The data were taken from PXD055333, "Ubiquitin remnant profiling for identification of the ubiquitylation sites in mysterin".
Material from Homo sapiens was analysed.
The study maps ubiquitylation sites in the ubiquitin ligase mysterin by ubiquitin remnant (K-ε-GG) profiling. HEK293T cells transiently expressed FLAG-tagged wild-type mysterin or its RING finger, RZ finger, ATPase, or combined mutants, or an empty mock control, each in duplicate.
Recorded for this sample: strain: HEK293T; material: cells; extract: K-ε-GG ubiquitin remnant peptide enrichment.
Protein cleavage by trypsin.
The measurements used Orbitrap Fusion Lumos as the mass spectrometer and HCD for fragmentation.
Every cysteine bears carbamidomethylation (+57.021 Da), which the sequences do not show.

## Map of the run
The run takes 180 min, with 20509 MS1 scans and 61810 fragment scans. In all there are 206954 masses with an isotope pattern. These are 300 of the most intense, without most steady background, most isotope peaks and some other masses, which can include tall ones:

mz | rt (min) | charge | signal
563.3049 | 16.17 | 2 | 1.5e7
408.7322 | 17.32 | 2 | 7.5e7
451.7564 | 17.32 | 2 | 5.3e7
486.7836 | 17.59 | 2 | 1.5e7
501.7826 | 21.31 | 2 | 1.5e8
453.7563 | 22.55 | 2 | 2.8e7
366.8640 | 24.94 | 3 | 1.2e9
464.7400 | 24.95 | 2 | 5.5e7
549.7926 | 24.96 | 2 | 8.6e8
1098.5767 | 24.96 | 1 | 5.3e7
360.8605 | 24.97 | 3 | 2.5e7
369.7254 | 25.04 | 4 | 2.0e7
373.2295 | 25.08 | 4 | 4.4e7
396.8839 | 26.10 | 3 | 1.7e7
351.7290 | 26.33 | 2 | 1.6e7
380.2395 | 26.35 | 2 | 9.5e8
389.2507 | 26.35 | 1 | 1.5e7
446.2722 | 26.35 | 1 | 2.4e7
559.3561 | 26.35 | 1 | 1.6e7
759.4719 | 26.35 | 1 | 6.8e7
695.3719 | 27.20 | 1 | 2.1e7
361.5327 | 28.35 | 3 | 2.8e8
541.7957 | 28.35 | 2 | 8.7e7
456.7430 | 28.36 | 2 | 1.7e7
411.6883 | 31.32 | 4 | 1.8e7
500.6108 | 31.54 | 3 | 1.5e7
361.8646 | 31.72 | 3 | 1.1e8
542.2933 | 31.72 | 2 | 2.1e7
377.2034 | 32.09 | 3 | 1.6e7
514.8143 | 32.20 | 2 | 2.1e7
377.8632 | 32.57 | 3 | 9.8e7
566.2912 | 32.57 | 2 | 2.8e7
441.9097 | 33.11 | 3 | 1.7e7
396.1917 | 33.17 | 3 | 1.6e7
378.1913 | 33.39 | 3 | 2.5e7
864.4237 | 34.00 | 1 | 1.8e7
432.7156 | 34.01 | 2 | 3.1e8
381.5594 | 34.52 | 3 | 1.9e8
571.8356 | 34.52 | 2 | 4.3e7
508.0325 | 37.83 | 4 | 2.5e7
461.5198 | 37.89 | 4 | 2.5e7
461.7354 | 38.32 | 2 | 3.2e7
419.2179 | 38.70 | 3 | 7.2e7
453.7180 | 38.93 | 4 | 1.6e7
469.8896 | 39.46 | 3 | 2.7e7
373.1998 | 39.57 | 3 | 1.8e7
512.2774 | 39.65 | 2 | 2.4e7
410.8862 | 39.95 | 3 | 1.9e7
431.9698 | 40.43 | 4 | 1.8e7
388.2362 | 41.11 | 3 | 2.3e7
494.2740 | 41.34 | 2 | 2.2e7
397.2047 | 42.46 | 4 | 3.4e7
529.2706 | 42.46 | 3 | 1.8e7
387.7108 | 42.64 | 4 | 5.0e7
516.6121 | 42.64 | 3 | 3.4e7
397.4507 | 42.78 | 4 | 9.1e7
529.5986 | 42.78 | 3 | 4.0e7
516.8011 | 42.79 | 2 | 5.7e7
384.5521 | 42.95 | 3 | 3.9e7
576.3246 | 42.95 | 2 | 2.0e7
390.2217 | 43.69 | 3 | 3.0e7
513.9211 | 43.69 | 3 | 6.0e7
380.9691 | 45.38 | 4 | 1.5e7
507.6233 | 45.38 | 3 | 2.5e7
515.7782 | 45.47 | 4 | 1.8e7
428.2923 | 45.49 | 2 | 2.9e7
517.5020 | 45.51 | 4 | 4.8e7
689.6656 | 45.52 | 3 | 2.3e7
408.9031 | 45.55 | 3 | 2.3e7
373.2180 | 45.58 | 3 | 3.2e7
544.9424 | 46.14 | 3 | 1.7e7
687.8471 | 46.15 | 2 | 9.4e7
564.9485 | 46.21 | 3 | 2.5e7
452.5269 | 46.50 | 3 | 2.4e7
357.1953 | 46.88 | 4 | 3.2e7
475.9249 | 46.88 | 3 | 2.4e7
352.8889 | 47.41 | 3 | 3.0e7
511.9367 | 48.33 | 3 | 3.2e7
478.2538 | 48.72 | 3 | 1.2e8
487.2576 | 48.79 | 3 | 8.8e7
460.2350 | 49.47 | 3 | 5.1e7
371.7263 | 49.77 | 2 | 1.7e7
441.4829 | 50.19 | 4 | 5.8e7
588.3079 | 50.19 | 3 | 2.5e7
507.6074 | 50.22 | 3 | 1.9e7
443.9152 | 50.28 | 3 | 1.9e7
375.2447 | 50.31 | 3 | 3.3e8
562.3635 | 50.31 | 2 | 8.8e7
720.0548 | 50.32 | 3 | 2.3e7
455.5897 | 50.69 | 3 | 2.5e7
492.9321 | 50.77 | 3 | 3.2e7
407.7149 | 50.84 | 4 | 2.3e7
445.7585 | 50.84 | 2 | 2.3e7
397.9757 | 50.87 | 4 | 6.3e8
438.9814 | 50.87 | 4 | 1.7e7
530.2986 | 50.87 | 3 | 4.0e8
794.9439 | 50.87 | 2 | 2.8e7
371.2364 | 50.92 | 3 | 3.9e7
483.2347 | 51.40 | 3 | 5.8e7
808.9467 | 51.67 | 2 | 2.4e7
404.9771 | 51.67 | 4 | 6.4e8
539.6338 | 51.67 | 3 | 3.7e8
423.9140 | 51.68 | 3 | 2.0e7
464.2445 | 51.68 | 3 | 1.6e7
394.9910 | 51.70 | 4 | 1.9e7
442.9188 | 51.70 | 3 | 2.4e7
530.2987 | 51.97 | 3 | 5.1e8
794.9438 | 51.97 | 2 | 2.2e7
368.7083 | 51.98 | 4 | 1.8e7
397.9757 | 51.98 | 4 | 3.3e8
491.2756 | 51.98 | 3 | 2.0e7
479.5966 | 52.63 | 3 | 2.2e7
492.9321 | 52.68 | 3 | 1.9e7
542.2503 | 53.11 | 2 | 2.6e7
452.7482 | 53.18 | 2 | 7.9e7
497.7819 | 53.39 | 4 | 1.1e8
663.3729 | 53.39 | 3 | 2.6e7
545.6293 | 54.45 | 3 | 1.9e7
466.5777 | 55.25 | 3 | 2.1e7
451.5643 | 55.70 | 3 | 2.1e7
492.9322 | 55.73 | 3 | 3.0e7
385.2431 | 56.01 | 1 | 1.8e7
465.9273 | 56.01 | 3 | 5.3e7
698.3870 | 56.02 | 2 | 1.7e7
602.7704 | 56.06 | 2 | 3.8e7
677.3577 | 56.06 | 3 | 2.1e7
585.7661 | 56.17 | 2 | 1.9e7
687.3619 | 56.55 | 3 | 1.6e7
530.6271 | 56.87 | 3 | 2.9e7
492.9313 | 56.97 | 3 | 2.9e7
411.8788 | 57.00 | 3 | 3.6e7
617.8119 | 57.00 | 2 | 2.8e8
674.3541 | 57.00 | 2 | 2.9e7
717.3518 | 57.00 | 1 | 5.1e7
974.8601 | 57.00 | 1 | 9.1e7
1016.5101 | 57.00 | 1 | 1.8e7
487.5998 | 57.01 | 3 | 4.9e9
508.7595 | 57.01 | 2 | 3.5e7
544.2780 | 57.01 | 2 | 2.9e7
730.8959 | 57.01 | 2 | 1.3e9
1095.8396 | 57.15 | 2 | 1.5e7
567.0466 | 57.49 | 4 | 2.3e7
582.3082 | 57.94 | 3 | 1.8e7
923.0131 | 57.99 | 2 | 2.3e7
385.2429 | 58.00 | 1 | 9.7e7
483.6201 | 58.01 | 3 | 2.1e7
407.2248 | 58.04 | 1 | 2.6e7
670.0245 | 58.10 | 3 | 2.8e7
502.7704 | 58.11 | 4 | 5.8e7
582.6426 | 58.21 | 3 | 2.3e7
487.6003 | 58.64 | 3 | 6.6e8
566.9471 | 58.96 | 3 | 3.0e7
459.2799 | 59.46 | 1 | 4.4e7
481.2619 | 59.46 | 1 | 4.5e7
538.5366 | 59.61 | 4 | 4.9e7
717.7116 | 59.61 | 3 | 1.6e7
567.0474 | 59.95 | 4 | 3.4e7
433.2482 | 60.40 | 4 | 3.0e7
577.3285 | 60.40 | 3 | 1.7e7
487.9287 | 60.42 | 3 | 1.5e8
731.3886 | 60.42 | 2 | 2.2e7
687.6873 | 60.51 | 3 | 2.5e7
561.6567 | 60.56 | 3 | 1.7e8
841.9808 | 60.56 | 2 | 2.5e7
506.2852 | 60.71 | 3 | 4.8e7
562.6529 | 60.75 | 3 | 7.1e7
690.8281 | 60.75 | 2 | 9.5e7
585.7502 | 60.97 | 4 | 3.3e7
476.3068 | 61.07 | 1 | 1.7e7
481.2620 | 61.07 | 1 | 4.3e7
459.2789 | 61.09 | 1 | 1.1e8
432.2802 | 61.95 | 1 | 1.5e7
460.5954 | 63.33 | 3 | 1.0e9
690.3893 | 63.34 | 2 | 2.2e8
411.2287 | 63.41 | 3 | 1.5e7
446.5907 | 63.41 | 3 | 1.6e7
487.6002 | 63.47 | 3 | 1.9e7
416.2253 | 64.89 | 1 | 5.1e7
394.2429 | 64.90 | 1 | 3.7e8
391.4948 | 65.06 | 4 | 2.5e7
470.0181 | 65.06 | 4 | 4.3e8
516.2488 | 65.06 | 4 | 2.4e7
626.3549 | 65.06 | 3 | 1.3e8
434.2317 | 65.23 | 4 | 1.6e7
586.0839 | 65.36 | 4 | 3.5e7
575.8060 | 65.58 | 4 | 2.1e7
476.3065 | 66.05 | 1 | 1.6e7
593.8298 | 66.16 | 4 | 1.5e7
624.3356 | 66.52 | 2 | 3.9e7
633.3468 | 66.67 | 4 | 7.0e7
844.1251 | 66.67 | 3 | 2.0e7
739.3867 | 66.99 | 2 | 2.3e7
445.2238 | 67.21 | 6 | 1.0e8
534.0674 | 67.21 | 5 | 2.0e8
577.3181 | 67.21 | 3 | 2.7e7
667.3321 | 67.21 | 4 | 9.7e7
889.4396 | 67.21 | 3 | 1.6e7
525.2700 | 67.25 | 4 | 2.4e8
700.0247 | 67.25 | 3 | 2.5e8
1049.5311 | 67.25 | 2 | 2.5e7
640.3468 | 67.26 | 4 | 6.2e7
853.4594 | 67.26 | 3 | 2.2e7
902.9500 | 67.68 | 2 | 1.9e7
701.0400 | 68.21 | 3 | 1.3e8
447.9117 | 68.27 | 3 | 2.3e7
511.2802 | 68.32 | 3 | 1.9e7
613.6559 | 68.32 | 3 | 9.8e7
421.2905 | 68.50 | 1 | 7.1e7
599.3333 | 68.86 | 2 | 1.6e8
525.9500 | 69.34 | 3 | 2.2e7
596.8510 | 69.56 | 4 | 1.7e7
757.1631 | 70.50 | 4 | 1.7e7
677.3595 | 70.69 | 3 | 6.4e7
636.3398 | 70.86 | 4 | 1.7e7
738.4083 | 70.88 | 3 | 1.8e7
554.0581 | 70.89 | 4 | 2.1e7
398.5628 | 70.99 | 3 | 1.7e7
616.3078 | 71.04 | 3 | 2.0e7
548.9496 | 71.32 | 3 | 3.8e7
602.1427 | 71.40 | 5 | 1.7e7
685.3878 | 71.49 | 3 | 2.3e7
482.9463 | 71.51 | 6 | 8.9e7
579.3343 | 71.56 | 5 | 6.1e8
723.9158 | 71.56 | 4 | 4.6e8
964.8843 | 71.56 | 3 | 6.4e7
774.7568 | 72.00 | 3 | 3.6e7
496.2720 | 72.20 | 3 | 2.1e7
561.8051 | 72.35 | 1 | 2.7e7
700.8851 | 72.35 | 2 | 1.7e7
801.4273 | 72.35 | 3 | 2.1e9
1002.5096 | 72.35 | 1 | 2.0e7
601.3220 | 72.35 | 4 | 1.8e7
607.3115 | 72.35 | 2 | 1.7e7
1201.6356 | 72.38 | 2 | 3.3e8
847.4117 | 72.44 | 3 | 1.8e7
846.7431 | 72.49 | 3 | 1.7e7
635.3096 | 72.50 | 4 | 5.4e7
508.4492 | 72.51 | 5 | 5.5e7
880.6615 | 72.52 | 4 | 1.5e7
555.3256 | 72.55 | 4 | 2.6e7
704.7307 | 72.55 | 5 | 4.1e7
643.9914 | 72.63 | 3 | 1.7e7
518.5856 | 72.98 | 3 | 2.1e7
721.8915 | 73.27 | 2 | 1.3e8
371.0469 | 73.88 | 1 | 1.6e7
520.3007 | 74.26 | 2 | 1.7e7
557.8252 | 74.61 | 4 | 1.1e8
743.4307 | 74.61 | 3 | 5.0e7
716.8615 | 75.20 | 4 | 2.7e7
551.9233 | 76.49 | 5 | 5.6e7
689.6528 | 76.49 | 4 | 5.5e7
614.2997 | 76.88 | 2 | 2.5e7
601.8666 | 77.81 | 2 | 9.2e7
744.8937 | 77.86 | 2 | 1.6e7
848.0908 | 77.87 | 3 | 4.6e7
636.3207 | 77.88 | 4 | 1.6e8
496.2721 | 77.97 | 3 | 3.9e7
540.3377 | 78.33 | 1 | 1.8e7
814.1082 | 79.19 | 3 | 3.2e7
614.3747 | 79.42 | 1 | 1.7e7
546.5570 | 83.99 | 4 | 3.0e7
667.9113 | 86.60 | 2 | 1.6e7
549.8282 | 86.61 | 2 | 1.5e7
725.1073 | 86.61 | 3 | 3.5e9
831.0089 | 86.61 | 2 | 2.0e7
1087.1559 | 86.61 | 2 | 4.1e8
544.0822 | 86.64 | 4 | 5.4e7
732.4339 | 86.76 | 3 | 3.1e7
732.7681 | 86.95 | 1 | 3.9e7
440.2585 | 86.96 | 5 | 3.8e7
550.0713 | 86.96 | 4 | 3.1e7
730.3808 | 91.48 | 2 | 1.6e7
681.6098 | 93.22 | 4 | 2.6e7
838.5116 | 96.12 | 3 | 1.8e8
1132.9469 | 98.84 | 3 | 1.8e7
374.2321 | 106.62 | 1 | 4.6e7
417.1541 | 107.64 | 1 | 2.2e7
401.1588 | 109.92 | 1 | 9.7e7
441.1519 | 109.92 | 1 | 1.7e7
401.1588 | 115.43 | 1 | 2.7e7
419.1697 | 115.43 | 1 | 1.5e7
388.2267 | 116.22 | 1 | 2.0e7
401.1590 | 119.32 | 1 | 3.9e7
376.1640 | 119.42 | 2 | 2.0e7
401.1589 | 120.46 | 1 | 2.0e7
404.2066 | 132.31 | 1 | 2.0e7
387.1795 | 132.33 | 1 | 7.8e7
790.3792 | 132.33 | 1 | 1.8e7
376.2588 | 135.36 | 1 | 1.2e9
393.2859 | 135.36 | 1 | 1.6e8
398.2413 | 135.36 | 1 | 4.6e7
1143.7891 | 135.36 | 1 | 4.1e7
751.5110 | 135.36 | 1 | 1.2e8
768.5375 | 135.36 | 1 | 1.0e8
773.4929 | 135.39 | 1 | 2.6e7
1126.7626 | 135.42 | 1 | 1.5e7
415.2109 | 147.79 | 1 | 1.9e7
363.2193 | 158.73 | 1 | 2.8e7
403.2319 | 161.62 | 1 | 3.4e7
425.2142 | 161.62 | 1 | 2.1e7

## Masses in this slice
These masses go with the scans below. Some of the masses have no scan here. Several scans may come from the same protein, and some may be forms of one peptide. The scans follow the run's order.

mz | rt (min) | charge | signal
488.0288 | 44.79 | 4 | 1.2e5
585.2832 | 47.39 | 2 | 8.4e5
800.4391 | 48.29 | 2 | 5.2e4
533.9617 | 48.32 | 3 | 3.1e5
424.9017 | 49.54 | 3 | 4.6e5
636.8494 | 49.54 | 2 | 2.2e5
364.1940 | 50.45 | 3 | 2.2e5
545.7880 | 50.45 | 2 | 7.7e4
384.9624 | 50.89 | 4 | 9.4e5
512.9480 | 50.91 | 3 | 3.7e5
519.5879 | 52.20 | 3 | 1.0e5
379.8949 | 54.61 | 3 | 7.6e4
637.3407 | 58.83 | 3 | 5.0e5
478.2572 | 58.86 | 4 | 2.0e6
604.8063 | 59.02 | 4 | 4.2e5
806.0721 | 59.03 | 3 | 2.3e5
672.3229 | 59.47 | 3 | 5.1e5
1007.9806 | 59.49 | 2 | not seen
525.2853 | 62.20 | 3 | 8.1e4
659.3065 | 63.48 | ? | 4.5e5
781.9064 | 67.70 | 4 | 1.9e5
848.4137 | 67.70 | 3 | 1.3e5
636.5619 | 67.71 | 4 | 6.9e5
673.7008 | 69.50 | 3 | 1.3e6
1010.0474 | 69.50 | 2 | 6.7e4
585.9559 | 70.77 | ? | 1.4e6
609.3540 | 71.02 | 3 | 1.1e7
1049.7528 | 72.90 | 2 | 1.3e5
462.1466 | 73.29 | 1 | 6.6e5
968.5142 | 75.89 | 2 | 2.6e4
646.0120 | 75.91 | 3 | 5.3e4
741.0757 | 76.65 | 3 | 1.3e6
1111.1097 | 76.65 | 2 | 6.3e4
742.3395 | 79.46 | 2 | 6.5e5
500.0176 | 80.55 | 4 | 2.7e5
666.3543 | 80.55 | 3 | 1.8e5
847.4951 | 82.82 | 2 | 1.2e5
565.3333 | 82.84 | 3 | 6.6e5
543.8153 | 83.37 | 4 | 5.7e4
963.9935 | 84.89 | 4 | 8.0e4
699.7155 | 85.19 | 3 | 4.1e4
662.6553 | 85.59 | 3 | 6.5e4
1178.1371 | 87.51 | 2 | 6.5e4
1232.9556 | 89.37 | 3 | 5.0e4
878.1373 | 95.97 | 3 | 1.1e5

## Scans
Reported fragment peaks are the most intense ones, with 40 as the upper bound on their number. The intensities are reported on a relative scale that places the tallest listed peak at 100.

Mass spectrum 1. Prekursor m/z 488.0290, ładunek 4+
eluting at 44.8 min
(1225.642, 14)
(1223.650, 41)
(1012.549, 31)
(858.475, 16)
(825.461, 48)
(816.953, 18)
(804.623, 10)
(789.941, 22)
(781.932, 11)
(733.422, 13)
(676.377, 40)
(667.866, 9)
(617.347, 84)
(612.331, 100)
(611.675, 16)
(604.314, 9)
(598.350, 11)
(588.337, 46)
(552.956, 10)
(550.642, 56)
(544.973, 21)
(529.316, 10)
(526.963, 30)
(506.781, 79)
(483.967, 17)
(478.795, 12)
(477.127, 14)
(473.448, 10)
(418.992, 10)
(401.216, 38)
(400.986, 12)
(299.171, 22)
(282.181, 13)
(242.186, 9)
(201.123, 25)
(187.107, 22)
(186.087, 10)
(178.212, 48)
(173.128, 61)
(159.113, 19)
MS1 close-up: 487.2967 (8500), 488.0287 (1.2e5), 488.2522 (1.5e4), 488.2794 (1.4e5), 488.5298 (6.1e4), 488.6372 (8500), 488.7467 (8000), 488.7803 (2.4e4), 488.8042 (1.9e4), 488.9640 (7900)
Top candidate: VSLANLKPNPGSK[GG]KPER, probability 0.75; else VSLANLKPNPGSKK[GG]PER, probability 0.20
Protein: Large ribosomal subunit protein uL15m (MRPL15, Q9P015)
Peak annotations (first sequence):
159.113: a2
173.128: int SL-CO
186.087: int AN
187.107: b2
201.123: int SL
242.186: int LK
282.181: b3-H2O
299.171: int LAN
401.216: y3
506.781: y8^2
526.963: y13^3
550.642: y14^3
588.337: y15^3
612.331: y10^2
617.347: y16^3
667.866: y11-NH3^2
676.377: y11^2
789.941: y13^2
816.953: y14-NH3^2
825.461: y14^2
858.475: y6
1012.549: y8
1223.650: y10

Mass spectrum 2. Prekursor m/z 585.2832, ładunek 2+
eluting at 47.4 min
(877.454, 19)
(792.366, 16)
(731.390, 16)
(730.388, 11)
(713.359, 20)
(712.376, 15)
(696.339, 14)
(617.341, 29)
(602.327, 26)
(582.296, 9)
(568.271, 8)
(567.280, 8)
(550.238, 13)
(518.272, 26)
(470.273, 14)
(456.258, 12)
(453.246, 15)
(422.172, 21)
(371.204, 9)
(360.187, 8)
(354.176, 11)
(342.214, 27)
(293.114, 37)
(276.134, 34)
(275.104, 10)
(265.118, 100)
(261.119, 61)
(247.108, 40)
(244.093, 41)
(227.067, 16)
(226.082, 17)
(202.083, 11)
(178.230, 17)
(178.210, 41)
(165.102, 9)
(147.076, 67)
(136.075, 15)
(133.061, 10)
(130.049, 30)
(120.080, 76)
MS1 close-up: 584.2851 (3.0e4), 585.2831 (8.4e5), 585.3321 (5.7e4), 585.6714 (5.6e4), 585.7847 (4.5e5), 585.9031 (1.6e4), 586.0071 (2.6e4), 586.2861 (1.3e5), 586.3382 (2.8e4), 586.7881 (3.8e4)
Top candidate: EYFQK[GG]VNQ, probability 0.99
Protein: Thioredoxin-dependent peroxide reductase, mitochondrial (PRDX3, P30048)
Peak annotations:
120.080: F immonium
130.049: y1-NH3
136.075: Y immonium
147.076: y1
244.093: y2-NH3
261.119: y2
265.118: a2
275.104: b2-H2O
276.134: int FQ
293.114: b2
342.214: int K[GG]V
360.187: y3
371.204: int QK[GG]
422.172: b3-H2O
456.258: int K[GG]VN
470.273: int QK[GG]V
518.272: int FQK[GG]
602.327: y4
617.341: int FQK[GG]V
713.359: y5-NH3
730.388: y5
792.366: b5-H2O
877.454: y6

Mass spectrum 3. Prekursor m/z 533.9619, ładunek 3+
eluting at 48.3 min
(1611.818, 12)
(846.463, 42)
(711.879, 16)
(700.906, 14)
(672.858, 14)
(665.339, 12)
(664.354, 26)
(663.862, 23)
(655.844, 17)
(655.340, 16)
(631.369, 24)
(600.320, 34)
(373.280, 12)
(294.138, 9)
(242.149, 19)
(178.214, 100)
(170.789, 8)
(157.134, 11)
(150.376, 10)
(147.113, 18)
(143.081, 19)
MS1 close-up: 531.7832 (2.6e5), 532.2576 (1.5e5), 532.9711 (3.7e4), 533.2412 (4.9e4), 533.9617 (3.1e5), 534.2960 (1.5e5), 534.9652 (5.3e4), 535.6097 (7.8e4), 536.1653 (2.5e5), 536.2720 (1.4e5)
Top candidate: AALQQK[GG]SQEELLK, probability 0.99
Protein: Mitogen-activated protein kinase kinase kinase 21 (MAP3K21, Q5TCX8)
Peak annotations:
143.081: b2
147.113: y1
242.149: int LQ
373.280: y3
600.320: y9-NH3^2
631.369: y5
672.858: y10^2
846.463: y7

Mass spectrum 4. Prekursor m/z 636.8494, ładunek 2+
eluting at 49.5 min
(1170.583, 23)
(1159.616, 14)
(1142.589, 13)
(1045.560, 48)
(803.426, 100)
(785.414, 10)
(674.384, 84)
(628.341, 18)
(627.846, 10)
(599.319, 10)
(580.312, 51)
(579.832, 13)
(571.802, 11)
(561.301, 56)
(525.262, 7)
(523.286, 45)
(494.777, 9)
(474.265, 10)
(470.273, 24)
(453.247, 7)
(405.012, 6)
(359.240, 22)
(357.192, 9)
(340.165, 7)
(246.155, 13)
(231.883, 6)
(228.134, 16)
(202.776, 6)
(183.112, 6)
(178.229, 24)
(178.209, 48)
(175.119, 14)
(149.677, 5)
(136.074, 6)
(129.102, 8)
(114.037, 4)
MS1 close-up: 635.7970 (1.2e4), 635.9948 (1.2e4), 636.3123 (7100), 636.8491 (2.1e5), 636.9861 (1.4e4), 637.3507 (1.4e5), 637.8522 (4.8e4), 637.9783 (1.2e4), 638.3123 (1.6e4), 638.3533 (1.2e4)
Top candidate: INK[GG]ELSDLAR, probability 0.99
Protein: Ubiquitin-conjugating enzyme E2 D3 (UBE2D3, P61077)
Peak annotations:
175.119: y1
228.134: b2
246.155: y2
357.192: int NK[GG]
359.240: y3
453.247: b3-NH3
470.273: b3
474.265: y4
523.286: y8^2
561.301: y5
571.802: y9-NH3^2
580.312: y9^2
599.319: b4
627.846: parent-H2O^2
628.341: parent-NH3^2
674.384: y6
785.414: y7-H2O
803.426: y7
1045.560: y8
1142.589: y9-NH3
1159.616: y9

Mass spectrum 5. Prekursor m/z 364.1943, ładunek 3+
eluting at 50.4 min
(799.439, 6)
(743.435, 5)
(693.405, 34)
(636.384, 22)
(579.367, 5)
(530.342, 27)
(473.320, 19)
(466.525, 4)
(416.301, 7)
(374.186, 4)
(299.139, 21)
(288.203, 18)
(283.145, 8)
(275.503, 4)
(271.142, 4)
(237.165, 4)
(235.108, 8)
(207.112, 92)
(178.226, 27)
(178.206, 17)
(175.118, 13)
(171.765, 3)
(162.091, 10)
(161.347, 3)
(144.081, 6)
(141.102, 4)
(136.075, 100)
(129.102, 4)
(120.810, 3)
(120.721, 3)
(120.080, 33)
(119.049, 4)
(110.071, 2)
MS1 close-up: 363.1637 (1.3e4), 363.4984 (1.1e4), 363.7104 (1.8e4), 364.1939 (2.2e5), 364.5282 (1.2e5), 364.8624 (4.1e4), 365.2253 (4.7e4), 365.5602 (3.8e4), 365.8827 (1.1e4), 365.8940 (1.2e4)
Top candidate: SFYYK[GG]LR, probability 0.98
Protein: Fatty acid synthase (FASN, P49327)
Peak annotations:
120.080: F immonium
136.075: Y immonium
175.118: y1
207.112: a2
235.108: b2
288.203: y2
530.342: y3
693.405: y4

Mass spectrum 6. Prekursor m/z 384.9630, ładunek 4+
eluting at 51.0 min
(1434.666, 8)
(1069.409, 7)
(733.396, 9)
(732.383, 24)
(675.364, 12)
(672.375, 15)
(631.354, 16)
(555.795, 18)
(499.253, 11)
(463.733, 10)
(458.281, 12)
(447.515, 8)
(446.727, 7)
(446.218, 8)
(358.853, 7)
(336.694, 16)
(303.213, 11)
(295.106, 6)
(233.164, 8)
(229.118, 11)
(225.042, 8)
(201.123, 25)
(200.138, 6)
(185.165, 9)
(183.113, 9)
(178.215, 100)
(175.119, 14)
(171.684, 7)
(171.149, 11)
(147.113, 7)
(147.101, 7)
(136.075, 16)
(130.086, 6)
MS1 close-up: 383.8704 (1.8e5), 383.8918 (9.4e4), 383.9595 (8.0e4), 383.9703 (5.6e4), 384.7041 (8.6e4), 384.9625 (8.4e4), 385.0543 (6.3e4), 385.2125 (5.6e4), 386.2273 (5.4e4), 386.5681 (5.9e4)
Top candidate: VVEVLAGHGHLYSR, probability 0.90
Protein: Fatty acid synthase (FASN, P49327)
Peak annotations:
136.075: Y immonium
171.149: a2
175.119: y1
463.733: y8^2
499.253: y9^2
555.795: y10^2
675.364: y5
732.383: y6

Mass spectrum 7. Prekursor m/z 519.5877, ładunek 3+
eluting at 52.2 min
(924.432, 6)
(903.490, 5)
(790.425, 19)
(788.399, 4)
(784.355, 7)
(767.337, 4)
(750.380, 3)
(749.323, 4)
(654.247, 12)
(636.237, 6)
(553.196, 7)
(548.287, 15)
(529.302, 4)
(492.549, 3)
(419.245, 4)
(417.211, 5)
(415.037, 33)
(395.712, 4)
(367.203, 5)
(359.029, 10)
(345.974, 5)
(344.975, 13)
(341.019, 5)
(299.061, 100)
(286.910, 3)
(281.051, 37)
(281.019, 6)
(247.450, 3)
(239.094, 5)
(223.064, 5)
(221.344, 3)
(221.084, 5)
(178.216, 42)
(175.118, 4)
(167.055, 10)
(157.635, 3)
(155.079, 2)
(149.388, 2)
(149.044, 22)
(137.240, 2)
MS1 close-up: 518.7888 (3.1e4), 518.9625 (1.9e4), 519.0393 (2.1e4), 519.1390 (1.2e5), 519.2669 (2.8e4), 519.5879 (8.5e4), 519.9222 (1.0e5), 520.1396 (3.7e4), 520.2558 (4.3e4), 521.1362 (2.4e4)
Top candidate: HGNEDTIK[GG]EMLR, probability 0.99
Protein: Pre-mRNA-splicing factor SYF1 (XAB2, Q9HCS7)
Peak annotations:
175.118: y1
395.712: y5^2
419.245: y3
548.287: y4
553.196: b5
636.237: b6-H2O
654.247: b6
749.323: b7-H2O
767.337: b7
790.425: y5
903.490: y6

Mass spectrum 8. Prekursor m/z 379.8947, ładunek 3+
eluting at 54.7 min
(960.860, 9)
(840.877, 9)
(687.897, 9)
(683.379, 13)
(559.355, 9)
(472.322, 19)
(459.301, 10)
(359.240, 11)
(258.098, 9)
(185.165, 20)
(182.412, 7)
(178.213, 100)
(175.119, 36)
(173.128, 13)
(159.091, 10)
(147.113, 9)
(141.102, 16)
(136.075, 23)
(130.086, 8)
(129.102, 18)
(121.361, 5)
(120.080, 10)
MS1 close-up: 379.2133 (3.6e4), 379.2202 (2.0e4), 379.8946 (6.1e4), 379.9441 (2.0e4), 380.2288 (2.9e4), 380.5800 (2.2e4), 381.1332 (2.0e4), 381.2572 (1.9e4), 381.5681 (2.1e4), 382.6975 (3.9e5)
Top candidate: not identified

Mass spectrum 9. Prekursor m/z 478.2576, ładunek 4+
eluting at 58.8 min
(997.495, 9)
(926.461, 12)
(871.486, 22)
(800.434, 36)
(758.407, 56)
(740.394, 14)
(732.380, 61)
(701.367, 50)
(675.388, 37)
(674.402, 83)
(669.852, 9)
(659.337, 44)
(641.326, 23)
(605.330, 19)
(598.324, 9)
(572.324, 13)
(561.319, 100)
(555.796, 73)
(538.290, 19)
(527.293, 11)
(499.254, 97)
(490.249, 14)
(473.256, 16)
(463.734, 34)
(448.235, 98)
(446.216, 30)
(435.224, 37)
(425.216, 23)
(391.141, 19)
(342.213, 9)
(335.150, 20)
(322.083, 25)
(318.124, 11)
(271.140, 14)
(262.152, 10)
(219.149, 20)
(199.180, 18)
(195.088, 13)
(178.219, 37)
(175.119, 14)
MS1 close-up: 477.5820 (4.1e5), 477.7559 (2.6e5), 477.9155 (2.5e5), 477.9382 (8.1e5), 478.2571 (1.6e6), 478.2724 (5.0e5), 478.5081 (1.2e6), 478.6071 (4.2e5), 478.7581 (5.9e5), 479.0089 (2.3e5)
Compared with scan 6, this peptide measures about 373.18 Da heavier. The peaks in common include that scan's y1, y6, y8^2, y9^2 and y10^2.
Top candidate: MK[GG]VVEVLAGHGHLYSR, probability 0.99
Protein: Fatty acid synthase (FASN, P49327)
Peak annotations:
175.119: y1
195.088: int GH
262.152: y2
342.213: int K[GG]V
425.216: y3
435.224: y7^2
463.734: y8^2
473.256: b3
490.249: y9-H2O^2
499.254: y9^2
555.796: y10^2
572.324: b4
605.330: y11^2
669.852: y12^2
701.367: b5
732.380: y6
800.434: b6
926.461: y8
997.495: y9

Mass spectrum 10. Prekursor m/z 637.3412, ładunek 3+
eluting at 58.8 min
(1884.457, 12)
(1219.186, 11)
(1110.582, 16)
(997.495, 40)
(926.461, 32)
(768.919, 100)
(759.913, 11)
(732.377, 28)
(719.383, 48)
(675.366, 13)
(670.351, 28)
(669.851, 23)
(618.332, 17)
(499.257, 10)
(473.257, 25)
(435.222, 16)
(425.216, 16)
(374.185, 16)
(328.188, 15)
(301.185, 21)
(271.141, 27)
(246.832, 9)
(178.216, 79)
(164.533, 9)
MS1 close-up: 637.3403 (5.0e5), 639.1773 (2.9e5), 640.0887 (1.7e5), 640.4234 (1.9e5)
The same neutral mass as scan 9, in a different charge state and at about the same time. Shared peaks include that scan's b3, y3, y6, y7^2, y8, y9, y9^2 and y12^2.
Top candidate: MK[GG]VVEVLAGHGHLYSR, probability 0.99
Protein: Fatty acid synthase (FASN, P49327)
Peak annotations:
328.188: int VVE
374.185: b2
425.216: y3
435.222: y7^2
473.257: b3
499.257: y9^2
618.332: b11^2
669.851: y12^2
670.351: y12^2 M+1
675.366: y5
719.383: y13^2
732.377: y6
759.913: y14-H2O^2
768.919: y14^2
926.461: y8
997.495: y9
1110.582: y10

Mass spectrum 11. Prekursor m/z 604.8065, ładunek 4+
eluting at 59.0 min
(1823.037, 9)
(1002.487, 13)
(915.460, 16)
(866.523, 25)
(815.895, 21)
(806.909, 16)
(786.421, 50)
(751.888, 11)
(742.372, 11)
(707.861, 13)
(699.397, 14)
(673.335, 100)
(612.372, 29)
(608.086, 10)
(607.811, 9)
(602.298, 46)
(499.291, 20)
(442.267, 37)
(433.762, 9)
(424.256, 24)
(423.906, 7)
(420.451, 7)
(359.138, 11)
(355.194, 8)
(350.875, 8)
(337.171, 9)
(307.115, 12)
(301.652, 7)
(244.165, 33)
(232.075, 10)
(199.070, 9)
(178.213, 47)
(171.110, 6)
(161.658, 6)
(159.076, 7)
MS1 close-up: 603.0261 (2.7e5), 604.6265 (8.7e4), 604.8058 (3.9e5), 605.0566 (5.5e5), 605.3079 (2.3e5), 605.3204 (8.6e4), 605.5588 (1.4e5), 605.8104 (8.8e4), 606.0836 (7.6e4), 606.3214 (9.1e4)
Top candidate: KLQELSSK[GG]ADEASELACPTPK, probability 0.99
Protein: Fatty acid synthase (FASN, P49327)
Peak annotations:
159.076: int AS
232.075: int AC
244.165: y2
301.652: y5^2
337.171: y6^2
359.138: int CPT
424.256: y4-H2O
442.267: y4
499.291: b4
602.298: y5
612.372: b5
673.335: y6
699.397: b6
707.861: b12^2
742.372: b13-H2O^2
815.895: b14^2
915.460: y8
1002.487: y9

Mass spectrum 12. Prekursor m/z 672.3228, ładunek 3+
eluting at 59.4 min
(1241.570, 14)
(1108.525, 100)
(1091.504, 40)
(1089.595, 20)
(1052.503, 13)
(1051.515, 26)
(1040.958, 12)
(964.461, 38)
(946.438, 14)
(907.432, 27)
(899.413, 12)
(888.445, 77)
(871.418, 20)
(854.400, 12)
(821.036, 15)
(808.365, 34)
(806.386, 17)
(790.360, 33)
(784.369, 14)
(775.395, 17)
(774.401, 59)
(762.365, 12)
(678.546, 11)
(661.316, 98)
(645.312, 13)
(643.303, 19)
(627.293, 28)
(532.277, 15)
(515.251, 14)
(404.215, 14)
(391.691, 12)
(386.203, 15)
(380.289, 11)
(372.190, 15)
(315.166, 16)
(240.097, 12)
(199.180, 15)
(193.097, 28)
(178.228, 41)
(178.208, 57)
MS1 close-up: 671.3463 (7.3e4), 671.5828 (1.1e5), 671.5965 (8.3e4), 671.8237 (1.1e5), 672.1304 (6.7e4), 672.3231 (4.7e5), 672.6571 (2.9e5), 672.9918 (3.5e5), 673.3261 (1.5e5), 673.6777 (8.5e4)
Top candidate: EK[GG]LCYVGYNIEQEQK, probability 0.99
Protein: Actin-related protein 2 (ACTR2, P61160)
Peak annotations:
372.190: b2
386.203: y3-H2O
404.215: y3
515.251: y4-NH3
532.277: y4
627.293: b4-H2O
643.303: y5-H2O
645.312: b4
661.316: y5
774.401: y6
790.360: b5-H2O
806.386: b12^2
808.365: b5
871.418: y7-NH3
888.445: y7
907.432: b6
946.438: b7-H2O
964.461: b7
1051.515: y8
1091.504: y9-NH3
1108.525: y9
1241.570: b9

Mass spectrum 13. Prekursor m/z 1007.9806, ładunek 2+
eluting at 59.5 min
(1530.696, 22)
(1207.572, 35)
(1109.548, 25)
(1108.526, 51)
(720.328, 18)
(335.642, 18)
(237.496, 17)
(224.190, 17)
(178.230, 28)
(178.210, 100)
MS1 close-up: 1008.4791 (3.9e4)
Top candidate: EK[GG]LCYVGYNIEQEQK, probability 0.60
Protein: Actin-related protein 2 (ACTR2, P61160), if the peptide is right
Peak annotations:
1108.526: y9
1207.572: y10
1530.696: y12

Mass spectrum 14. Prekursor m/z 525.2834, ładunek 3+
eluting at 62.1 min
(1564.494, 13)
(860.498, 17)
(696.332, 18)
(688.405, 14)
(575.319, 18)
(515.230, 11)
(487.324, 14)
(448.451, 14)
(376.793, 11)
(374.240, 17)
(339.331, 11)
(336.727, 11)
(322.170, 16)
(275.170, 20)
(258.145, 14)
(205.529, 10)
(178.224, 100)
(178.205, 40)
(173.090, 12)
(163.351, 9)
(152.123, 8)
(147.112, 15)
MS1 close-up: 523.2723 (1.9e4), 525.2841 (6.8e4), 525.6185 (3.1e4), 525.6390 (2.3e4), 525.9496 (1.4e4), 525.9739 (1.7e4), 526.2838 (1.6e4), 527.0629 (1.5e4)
Top candidate: EAATNNLMK[GG]LVQK, probability 0.90
Protein: Serine/threonine-protein phosphatase 2A 65 kDa regulatory subunit A beta isoform (PPP2R1B, P30154)
Peak annotations:
147.112: y1
173.090: a2
258.145: y2-NH3
275.170: y2
374.240: y3
487.324: y4
696.332: b7-H2O
860.498: y6

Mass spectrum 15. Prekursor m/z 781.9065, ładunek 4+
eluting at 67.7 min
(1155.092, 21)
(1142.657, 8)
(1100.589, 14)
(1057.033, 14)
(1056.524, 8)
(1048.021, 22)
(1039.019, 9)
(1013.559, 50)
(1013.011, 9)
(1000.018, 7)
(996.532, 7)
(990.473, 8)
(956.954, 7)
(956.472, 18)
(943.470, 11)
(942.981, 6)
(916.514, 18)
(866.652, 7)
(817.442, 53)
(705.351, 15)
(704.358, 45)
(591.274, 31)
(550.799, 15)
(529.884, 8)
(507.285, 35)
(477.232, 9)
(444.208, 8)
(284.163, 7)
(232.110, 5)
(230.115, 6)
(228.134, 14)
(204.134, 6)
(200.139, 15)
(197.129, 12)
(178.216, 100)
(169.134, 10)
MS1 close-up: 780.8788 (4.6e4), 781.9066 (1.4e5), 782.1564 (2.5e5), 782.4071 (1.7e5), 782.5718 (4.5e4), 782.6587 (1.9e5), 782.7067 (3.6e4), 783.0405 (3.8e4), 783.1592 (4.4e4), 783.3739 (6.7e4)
Top candidate: NLTQYEQLK[GG]AHQGTGAGISPVILNSGEGK, probability 0.90
Protein: mRNA-decapping enzyme 1B (DCP1B, Q8IZD4)
Peak annotations:
169.134: int PV-CO
197.129: int PV
200.139: a2
204.134: y2
228.134: b2
230.115: y5-H2O^2
284.163: int SPV
477.232: y5
507.285: y10^2
550.799: y11^2
591.274: y6
704.358: y7
817.442: y8
916.514: y9
956.472: b17^2
990.473: b8
996.532: y10-NH3
1013.011: b18^2
1013.559: y10
1048.021: b19-NH3^2
1056.524: b19^2
1057.033: b19^2 M+1
1100.589: y11

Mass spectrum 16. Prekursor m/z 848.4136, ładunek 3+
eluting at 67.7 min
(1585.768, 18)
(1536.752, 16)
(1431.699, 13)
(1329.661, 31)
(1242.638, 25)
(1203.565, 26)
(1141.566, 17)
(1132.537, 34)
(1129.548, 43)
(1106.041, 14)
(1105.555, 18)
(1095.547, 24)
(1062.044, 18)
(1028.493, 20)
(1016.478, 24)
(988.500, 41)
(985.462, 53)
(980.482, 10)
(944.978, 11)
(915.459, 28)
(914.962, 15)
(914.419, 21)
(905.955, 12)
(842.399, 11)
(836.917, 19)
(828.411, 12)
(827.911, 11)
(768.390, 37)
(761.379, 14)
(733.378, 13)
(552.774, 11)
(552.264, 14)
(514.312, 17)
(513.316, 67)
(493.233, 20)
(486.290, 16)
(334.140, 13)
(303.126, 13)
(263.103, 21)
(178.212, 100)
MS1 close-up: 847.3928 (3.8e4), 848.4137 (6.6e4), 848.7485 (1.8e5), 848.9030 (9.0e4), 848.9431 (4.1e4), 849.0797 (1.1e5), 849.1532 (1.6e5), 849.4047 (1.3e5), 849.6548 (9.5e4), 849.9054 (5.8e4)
Top candidate: FDASFFGVHPK[GG]QAHTMDPQLR, probability 0.90
Protein: Fatty acid synthase (FASN, P49327)
Peak annotations:
263.103: b2
334.140: b3
513.316: y4
768.390: y12^2
827.911: y13-H2O^2
828.411: y13-NH3^2
836.917: y13^2
842.399: b14^2
905.955: y15-H2O^2
914.962: y15^2
915.459: y15^2 M+1
988.500: y16^2
1062.044: y17^2
1105.555: y18^2
1132.537: y19-NH3^2
1329.661: b11-H2O

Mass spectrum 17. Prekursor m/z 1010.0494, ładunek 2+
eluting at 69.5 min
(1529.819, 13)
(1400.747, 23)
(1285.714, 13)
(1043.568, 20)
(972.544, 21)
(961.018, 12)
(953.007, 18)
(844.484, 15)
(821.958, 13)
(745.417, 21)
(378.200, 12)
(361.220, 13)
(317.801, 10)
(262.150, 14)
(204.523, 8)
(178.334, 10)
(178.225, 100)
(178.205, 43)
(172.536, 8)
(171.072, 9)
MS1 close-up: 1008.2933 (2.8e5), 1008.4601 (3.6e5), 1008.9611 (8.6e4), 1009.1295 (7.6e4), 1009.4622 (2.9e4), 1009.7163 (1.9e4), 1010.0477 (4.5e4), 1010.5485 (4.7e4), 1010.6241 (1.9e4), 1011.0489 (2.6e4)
Top candidate: LYTLQDK[GG]AQVADVVVSR, probability 0.99
Protein: Fatty acid synthase (FASN, P49327)
Peak annotations:
262.150: y2
361.220: y3
378.200: b3
745.417: y7
844.484: y8
972.544: y9
1043.568: y10
1285.714: y11
1400.747: y12

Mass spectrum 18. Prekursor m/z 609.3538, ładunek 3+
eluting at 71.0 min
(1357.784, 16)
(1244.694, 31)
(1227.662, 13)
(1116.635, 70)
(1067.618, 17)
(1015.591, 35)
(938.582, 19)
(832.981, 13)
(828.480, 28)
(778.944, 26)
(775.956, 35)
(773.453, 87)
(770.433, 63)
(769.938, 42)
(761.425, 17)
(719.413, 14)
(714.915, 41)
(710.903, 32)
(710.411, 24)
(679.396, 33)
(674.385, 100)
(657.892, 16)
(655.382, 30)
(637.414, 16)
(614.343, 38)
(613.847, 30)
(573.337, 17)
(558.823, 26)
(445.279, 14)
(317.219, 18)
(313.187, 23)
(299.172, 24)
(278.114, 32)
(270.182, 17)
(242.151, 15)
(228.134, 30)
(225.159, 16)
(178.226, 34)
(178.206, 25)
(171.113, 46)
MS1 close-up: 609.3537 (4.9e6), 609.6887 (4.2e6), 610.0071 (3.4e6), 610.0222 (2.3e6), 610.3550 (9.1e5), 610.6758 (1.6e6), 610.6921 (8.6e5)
Top candidate: GLVQALQTK[GG]VTQQGLK, probability 0.99
Protein: Fatty acid synthase (FASN, P49327)
Peak annotations:
171.113: b2
228.134: int VQ
242.151: int LQ
270.182: b3
299.172: int VQA
313.187: int QAL
317.219: y3
445.279: y4
558.823: y9^2
573.337: y5
613.847: y10-H2O^2
614.343: y10-NH3^2
674.385: y6
679.396: y11^2
714.915: y12^2
769.938: y13-H2O^2
770.433: y13-NH3^2
773.453: y7
778.944: y13^2
828.480: y14^2
1015.591: y8
1116.635: y9
1227.662: y10-NH3
1244.694: y10
1357.784: y11

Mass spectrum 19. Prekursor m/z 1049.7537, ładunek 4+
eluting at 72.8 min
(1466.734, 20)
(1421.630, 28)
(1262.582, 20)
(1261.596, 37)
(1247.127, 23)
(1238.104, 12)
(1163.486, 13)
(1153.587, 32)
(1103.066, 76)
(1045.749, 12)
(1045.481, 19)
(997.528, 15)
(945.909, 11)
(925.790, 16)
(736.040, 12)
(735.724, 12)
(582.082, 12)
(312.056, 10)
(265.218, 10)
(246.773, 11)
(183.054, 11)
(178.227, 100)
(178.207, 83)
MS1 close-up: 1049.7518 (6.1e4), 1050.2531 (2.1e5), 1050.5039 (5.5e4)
Top candidate: AFQYVETHGEVCPANWTPDSPTIKPSPAASK[GG]EYFQK isolated at M+1, probability 0.55
Protein: Thioredoxin-dependent peroxide reductase, mitochondrial (PRDX3, P30048), if the peptide is right
Peak annotations:
735.724: y19^3
1103.066: y19^2
1153.587: y20^2
1238.104: y21-NH3^2
1261.596: b11
1421.630: b12
1466.734: y12

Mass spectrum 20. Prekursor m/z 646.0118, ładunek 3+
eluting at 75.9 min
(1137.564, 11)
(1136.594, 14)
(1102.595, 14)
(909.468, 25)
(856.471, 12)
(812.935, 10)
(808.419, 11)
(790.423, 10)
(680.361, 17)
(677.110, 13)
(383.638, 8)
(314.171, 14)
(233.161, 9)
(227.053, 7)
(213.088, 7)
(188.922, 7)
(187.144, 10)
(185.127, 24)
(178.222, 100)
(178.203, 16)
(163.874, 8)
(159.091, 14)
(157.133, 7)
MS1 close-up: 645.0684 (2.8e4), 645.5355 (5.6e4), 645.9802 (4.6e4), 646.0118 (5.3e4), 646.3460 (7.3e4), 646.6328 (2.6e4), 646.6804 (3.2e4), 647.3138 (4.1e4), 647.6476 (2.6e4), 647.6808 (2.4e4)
Top candidate: IAELMK[GG]NLTQYEQLK, probability 0.90
Protein: mRNA-decapping enzyme 1B (DCP1B, Q8IZD4)
Peak annotations:
157.133: a2
185.127: b2
314.171: b3
680.361: y5
808.419: y6
909.468: y7
1136.594: y9

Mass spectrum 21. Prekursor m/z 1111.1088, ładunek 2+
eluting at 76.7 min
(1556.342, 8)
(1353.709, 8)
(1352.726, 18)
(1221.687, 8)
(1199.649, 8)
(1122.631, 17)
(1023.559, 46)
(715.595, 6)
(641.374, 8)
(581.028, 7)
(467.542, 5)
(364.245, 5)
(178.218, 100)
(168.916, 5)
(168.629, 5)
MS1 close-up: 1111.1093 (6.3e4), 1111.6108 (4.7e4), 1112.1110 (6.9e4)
Top candidate: VTQQGLK[GG]MVVPGLDGAQIPR, probability 0.90
Protein: Fatty acid synthase (FASN, P49327)
Peak annotations:
641.374: y6
1023.559: y10
1122.631: y11
1221.687: y12
1352.726: b12

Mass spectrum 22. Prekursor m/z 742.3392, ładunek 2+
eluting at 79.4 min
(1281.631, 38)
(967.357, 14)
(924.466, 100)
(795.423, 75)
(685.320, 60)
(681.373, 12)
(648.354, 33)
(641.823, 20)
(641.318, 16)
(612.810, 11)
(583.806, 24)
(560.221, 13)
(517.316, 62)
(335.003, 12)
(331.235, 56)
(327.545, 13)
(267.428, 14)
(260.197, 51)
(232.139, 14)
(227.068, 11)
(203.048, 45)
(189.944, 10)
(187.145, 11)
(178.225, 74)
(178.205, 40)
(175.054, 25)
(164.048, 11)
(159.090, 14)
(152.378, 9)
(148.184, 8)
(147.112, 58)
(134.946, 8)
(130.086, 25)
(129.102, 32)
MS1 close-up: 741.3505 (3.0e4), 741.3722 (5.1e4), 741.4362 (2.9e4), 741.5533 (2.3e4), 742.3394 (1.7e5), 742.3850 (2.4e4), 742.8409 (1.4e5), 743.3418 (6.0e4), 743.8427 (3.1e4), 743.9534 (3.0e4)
Top candidate: [Acetyl]-CDK[GG]EFMWALK, probability 0.99
Protein: Myotrophin (MTPN, P58546)
Peak annotations:
129.102: y1-H2O
130.086: y1-NH3
147.112: y1
159.090: W immonium
175.054: a1
203.048: b1
260.197: y2
331.235: y3
517.316: y4
583.806: y8^2
641.318: y9^2
641.823: y9^2 M+1
648.354: y5
795.423: y6
924.466: y7
967.357: b6
1281.631: y9

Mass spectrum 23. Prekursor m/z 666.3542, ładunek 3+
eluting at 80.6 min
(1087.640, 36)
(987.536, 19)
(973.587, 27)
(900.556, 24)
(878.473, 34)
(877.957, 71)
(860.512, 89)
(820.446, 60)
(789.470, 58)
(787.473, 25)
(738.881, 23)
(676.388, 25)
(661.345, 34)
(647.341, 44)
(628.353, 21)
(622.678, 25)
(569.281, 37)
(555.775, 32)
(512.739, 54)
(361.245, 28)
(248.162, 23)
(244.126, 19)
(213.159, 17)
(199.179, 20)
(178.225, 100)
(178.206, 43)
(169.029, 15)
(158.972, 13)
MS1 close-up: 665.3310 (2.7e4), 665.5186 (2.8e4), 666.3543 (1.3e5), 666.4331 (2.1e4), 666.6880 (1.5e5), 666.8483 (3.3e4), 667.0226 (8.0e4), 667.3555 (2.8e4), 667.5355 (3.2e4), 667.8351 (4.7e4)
Top candidate: K[GG]N[Deamidated]GGLGHMNIALLSDLTK, probability 0.90
Protein: Thioredoxin-dependent peroxide reductase, mitochondrial (PRDX3, P30048)
Peak annotations:
248.162: y2
361.245: y3
512.739: b9^2
569.281: b10^2
661.345: b12^2
676.388: y6
789.470: y7
820.446: y16^2
860.512: y8
877.957: y17^2
973.587: y9
1087.640: y10

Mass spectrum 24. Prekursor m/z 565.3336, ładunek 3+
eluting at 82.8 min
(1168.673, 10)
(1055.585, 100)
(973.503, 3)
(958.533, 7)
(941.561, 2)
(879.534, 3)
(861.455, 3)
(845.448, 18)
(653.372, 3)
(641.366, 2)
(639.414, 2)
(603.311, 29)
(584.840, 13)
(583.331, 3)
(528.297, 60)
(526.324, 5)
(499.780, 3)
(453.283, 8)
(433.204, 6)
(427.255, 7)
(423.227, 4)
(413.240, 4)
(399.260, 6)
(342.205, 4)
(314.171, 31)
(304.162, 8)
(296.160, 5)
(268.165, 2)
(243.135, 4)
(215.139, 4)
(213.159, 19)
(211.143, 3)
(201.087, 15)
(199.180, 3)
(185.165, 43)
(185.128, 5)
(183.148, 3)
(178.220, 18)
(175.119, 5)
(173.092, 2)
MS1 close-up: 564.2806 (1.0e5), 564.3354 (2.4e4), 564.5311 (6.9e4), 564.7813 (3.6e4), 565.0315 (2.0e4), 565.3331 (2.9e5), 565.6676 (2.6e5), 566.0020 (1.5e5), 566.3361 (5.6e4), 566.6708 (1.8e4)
Top candidate: VLEALLPLK[GG]GLEER, probability 0.99
Protein: Fatty acid synthase (FASN, P49327)
Peak annotations:
173.092: int EA-CO
175.119: y1
183.148: int LP-CO
185.128: int AL
185.165: a2
201.087: int EA
211.143: int LP
213.159: b2
215.139: int LE-CO
243.135: int LE
296.160: int LEA-H2O
304.162: y2
314.171: int LEA
342.205: b3
413.240: b4
423.227: y6^2
427.255: int LEAL
433.204: y3
453.283: int PLK[GG]
526.324: b5
528.297: y8^2
584.840: y9^2
603.311: y5
639.414: b6
845.448: y6
958.533: y7
1055.585: y8
1168.673: y9

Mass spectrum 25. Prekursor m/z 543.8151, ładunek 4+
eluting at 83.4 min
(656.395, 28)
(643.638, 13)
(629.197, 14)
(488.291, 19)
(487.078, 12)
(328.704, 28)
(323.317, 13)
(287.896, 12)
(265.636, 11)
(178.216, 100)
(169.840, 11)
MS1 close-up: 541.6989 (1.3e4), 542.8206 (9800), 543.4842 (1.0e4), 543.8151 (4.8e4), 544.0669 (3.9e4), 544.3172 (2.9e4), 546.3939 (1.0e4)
Top candidate: HIGK[GG]VVVQVLAEEPEAVLK, probability 0.60
Protein: Fatty acid synthase (FASN, P49327), if the peptide is right
Peak annotations:
328.704: y6^2
488.291: b8^2
656.395: y6

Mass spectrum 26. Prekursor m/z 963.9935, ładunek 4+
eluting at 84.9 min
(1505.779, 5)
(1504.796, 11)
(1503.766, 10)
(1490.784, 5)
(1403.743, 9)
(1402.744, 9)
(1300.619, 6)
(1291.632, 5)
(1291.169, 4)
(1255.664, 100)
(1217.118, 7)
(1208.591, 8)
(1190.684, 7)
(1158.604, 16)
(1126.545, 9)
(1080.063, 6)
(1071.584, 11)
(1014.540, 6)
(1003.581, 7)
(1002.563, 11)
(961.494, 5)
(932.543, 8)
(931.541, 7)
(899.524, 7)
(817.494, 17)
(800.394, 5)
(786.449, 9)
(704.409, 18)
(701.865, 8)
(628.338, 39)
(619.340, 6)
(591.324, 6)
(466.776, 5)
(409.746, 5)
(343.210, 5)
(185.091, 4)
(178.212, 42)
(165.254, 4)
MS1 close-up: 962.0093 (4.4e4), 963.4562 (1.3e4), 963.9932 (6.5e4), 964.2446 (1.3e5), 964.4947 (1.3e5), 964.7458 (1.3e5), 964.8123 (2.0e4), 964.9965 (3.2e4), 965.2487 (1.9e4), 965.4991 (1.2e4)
Top candidate: RVYATILNAGTNTDGFK[GG]EQGVTFPSGDIQEQLIR, probability 0.90
Protein: Fatty acid synthase (FASN, P49327)
Peak annotations:
185.091: int PS
591.324: b5
619.340: y11-H2O^2
628.338: y11^2
701.865: y12^2
704.409: b6
786.449: y6
817.494: b7
899.524: y7
931.541: b8
932.543: b8 M+1
1002.563: b9
1014.540: y8
1071.584: y9
1080.063: y18^2
1158.604: y10
1217.118: b22-H2O^2
1255.664: y11
1402.744: y12
1403.743: y12 M+1
1490.784: b14
1503.766: y13

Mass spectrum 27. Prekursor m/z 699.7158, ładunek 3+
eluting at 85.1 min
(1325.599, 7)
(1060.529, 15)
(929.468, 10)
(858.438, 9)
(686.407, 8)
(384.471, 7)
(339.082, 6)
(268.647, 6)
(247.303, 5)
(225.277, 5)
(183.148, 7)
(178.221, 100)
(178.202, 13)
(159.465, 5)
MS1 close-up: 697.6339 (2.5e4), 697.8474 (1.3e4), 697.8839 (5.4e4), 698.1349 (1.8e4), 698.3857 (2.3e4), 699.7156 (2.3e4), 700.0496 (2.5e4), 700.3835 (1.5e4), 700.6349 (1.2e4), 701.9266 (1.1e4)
Top candidate: QMLPIVLK[GG]MAGDQVANVR, probability 0.60
Protein: Serine/threonine-protein phosphatase 2A 65 kDa regulatory subunit A beta isoform (PPP2R1B, P30154), if the peptide is right
Peak annotations:
686.407: y6
858.438: y8
929.468: y9
1060.529: y10

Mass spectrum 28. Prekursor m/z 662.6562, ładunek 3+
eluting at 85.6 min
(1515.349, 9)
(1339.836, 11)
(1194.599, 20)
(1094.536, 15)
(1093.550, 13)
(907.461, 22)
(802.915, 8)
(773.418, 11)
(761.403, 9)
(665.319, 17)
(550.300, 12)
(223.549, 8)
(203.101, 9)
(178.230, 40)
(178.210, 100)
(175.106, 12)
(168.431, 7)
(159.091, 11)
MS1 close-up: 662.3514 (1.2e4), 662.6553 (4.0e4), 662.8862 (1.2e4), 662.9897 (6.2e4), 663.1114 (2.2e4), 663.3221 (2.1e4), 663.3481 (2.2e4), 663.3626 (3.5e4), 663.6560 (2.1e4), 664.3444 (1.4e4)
Top candidate: TTGAFWQTWK[GG]DFEVR, probability 0.90
Protein: Pre-mRNA-splicing factor SYF1 (XAB2, Q9HCS7)
Peak annotations:
159.091: W immonium
175.106: a2
203.101: b2
550.300: y4
665.319: y5
907.461: y6
1093.550: y7
1194.599: y8

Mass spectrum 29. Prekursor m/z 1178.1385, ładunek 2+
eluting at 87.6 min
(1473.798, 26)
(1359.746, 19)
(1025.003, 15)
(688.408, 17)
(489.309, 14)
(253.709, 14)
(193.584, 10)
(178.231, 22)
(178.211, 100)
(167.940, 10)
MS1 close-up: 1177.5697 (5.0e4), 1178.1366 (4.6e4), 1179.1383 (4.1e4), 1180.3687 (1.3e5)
Top candidate: AALQEELQLCK[GG]GLVQALQTK, probability 0.60
Protein: Fatty acid synthase (FASN, P49327), if the peptide is right
Peak annotations:
489.309: y4
688.408: y6
1359.746: y11

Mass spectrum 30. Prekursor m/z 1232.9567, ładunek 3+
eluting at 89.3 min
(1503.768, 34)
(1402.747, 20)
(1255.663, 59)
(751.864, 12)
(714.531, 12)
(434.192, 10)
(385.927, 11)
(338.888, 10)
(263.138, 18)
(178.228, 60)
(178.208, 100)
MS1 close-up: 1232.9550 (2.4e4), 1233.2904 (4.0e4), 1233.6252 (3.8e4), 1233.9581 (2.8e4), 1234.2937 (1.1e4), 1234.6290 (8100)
Against scan 26, the neutral mass is about 156.10 Da lighter. Shared peaks include scan 26's y11, y12 and y13.
Top candidate: VYATILNAGTNTDGFK[GG]EQGVTFPSGDIQEQLIR, probability 0.60
Protein: Fatty acid synthase (FASN, P49327), if the peptide is right
Peak annotations:
263.138: b2
1255.663: y11
1402.747: y12
1503.768: y13

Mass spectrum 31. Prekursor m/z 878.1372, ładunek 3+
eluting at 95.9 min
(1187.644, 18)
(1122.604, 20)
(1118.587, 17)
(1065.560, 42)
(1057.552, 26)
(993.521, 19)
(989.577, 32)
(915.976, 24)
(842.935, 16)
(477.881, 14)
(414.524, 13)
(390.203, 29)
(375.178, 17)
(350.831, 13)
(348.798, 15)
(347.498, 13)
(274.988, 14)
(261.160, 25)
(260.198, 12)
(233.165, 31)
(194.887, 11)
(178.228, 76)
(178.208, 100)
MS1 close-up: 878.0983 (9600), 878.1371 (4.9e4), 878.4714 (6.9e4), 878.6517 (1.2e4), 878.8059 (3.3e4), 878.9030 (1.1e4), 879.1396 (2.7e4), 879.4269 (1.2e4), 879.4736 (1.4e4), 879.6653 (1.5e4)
Top candidate: FLEIGK[GG]FDLSQNHPLGMAIFLK, probability 0.90
Protein: Fatty acid synthase (FASN, P49327)
Peak annotations:
233.165: a2
260.198: y2
261.160: b2
390.203: b3
915.976: y16^2
989.577: y9
1065.560: y18^2

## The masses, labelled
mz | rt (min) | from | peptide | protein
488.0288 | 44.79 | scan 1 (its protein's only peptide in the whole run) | VSLANLKPNPGSK[GG]KPER (site uncertain) | MRPL15 (rests on one peptide)
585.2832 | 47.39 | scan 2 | EYFQK[GG]VNQ | PRDX3
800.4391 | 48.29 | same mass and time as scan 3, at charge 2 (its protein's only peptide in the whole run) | AALQQK[GG]SQEELLK | MAP3K21 (rests on one peptide)
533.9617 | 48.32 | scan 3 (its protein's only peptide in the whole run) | AALQQK[GG]SQEELLK | MAP3K21 (rests on one peptide)
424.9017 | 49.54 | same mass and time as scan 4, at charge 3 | INK[GG]ELSDLAR | UBE2D3
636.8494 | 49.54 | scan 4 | INK[GG]ELSDLAR | UBE2D3
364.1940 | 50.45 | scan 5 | SFYYK[GG]LR | FASN
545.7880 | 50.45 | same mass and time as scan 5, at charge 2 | SFYYK[GG]LR | FASN
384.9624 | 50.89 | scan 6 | VVEVLAGHGHLYSR | FASN
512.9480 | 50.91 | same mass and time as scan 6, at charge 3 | VVEVLAGHGHLYSR | FASN
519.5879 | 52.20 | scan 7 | HGNEDTIK[GG]EMLR | XAB2
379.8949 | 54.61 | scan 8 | unknown | -
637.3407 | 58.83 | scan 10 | MK[GG]VVEVLAGHGHLYSR | FASN
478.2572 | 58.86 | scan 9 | MK[GG]VVEVLAGHGHLYSR | FASN
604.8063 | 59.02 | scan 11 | KLQELSSK[GG]ADEASELACPTPK | FASN
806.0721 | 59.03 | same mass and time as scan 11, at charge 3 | KLQELSSK[GG]ADEASELACPTPK | FASN
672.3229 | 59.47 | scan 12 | EK[GG]LCYVGYNIEQEQK | ACTR2
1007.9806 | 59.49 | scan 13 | EK[GG]LCYVGYNIEQEQK (uncertain) | ACTR2, if the peptide is right
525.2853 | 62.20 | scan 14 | EAATNNLMK[GG]LVQK | PPP2R1B
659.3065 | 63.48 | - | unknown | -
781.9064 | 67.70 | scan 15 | NLTQYEQLK[GG]AHQGTGAGISPVILNSGEGK | DCP1B
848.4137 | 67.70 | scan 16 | FDASFFGVHPK[GG]QAHTMDPQLR | FASN
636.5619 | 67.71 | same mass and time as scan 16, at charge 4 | FDASFFGVHPK[GG]QAHTMDPQLR | FASN
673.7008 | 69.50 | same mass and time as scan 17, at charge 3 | LYTLQDK[GG]AQVADVVVSR | FASN
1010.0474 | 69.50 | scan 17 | LYTLQDK[GG]AQVADVVVSR | FASN
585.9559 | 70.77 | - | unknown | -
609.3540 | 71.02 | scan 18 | GLVQALQTK[GG]VTQQGLK | FASN
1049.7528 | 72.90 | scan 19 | AFQYVETHGEVCPANWTPDSPTIKPSPAASK[GG]EYFQK isolated at M+1 (uncertain) | PRDX3, if the peptide is right
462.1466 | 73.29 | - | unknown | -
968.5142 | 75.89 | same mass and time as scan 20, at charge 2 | IAELMK[GG]NLTQYEQLK | DCP1B
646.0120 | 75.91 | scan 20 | IAELMK[GG]NLTQYEQLK | DCP1B
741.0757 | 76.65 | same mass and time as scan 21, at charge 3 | VTQQGLK[GG]MVVPGLDGAQIPR | FASN
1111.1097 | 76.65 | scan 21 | VTQQGLK[GG]MVVPGLDGAQIPR | FASN
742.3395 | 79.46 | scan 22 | [Acetyl]-CDK[GG]EFMWALK | MTPN
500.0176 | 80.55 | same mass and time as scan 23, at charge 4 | K[GG]N[Deamidated]GGLGHMNIALLSDLTK | PRDX3
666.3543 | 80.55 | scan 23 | K[GG]N[Deamidated]GGLGHMNIALLSDLTK | PRDX3
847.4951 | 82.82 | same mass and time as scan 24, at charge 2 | VLEALLPLK[GG]GLEER | FASN
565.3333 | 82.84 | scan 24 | VLEALLPLK[GG]GLEER | FASN
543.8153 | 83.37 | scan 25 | HIGK[GG]VVVQVLAEEPEAVLK (uncertain) | FASN, if the peptide is right
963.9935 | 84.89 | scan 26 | RVYATILNAGTNTDGFK[GG]EQGVTFPSGDIQEQLIR | FASN
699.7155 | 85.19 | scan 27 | QMLPIVLK[GG]MAGDQVANVR (uncertain) | PPP2R1B, if the peptide is right
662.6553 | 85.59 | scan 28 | TTGAFWQTWK[GG]DFEVR | XAB2
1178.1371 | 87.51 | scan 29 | AALQEELQLCK[GG]GLVQALQTK (uncertain) | FASN, if the peptide is right
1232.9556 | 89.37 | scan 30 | VYATILNAGTNTDGFK[GG]EQGVTFPSGDIQEQLIR (uncertain) | FASN, if the peptide is right
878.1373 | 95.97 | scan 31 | FLEIGK[GG]FDLSQNHPLGMAIFLK | FASN

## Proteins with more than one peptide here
- Scans 2 and 23: 2 peptides of Thioredoxin-dependent peroxide reductase, mitochondrial (PRDX3, P30048). These scans cover residues 149-166 and 249-256 of its 256 residues. Scan 19 may belong here too.
- Scans 5, 6, 9, 10, 11, 16, 17, 18, 21, 24, 26 and 31: 11 peptides of Fatty acid synthase (FASN, P49327). These scans cover residues 60-80, 241-274, 1066-1082, 1143-1171, 1240-1255, 1766-1787, 2186-2206, 2383-2396 and 2422-2428 of its 2511 residues. Scans 25, 29 and 30 may belong here too.
- Scans 7 and 28: 2 peptides of Pre-mRNA-splicing factor SYF1 (XAB2, Q9HCS7). These scans cover residues 699-725 of its 855 residues.
- Scans 15 and 20: 2 peptides of mRNA-decapping enzyme 1B (DCP1B, Q8IZD4). These scans cover residues 123-157 of its 617 residues.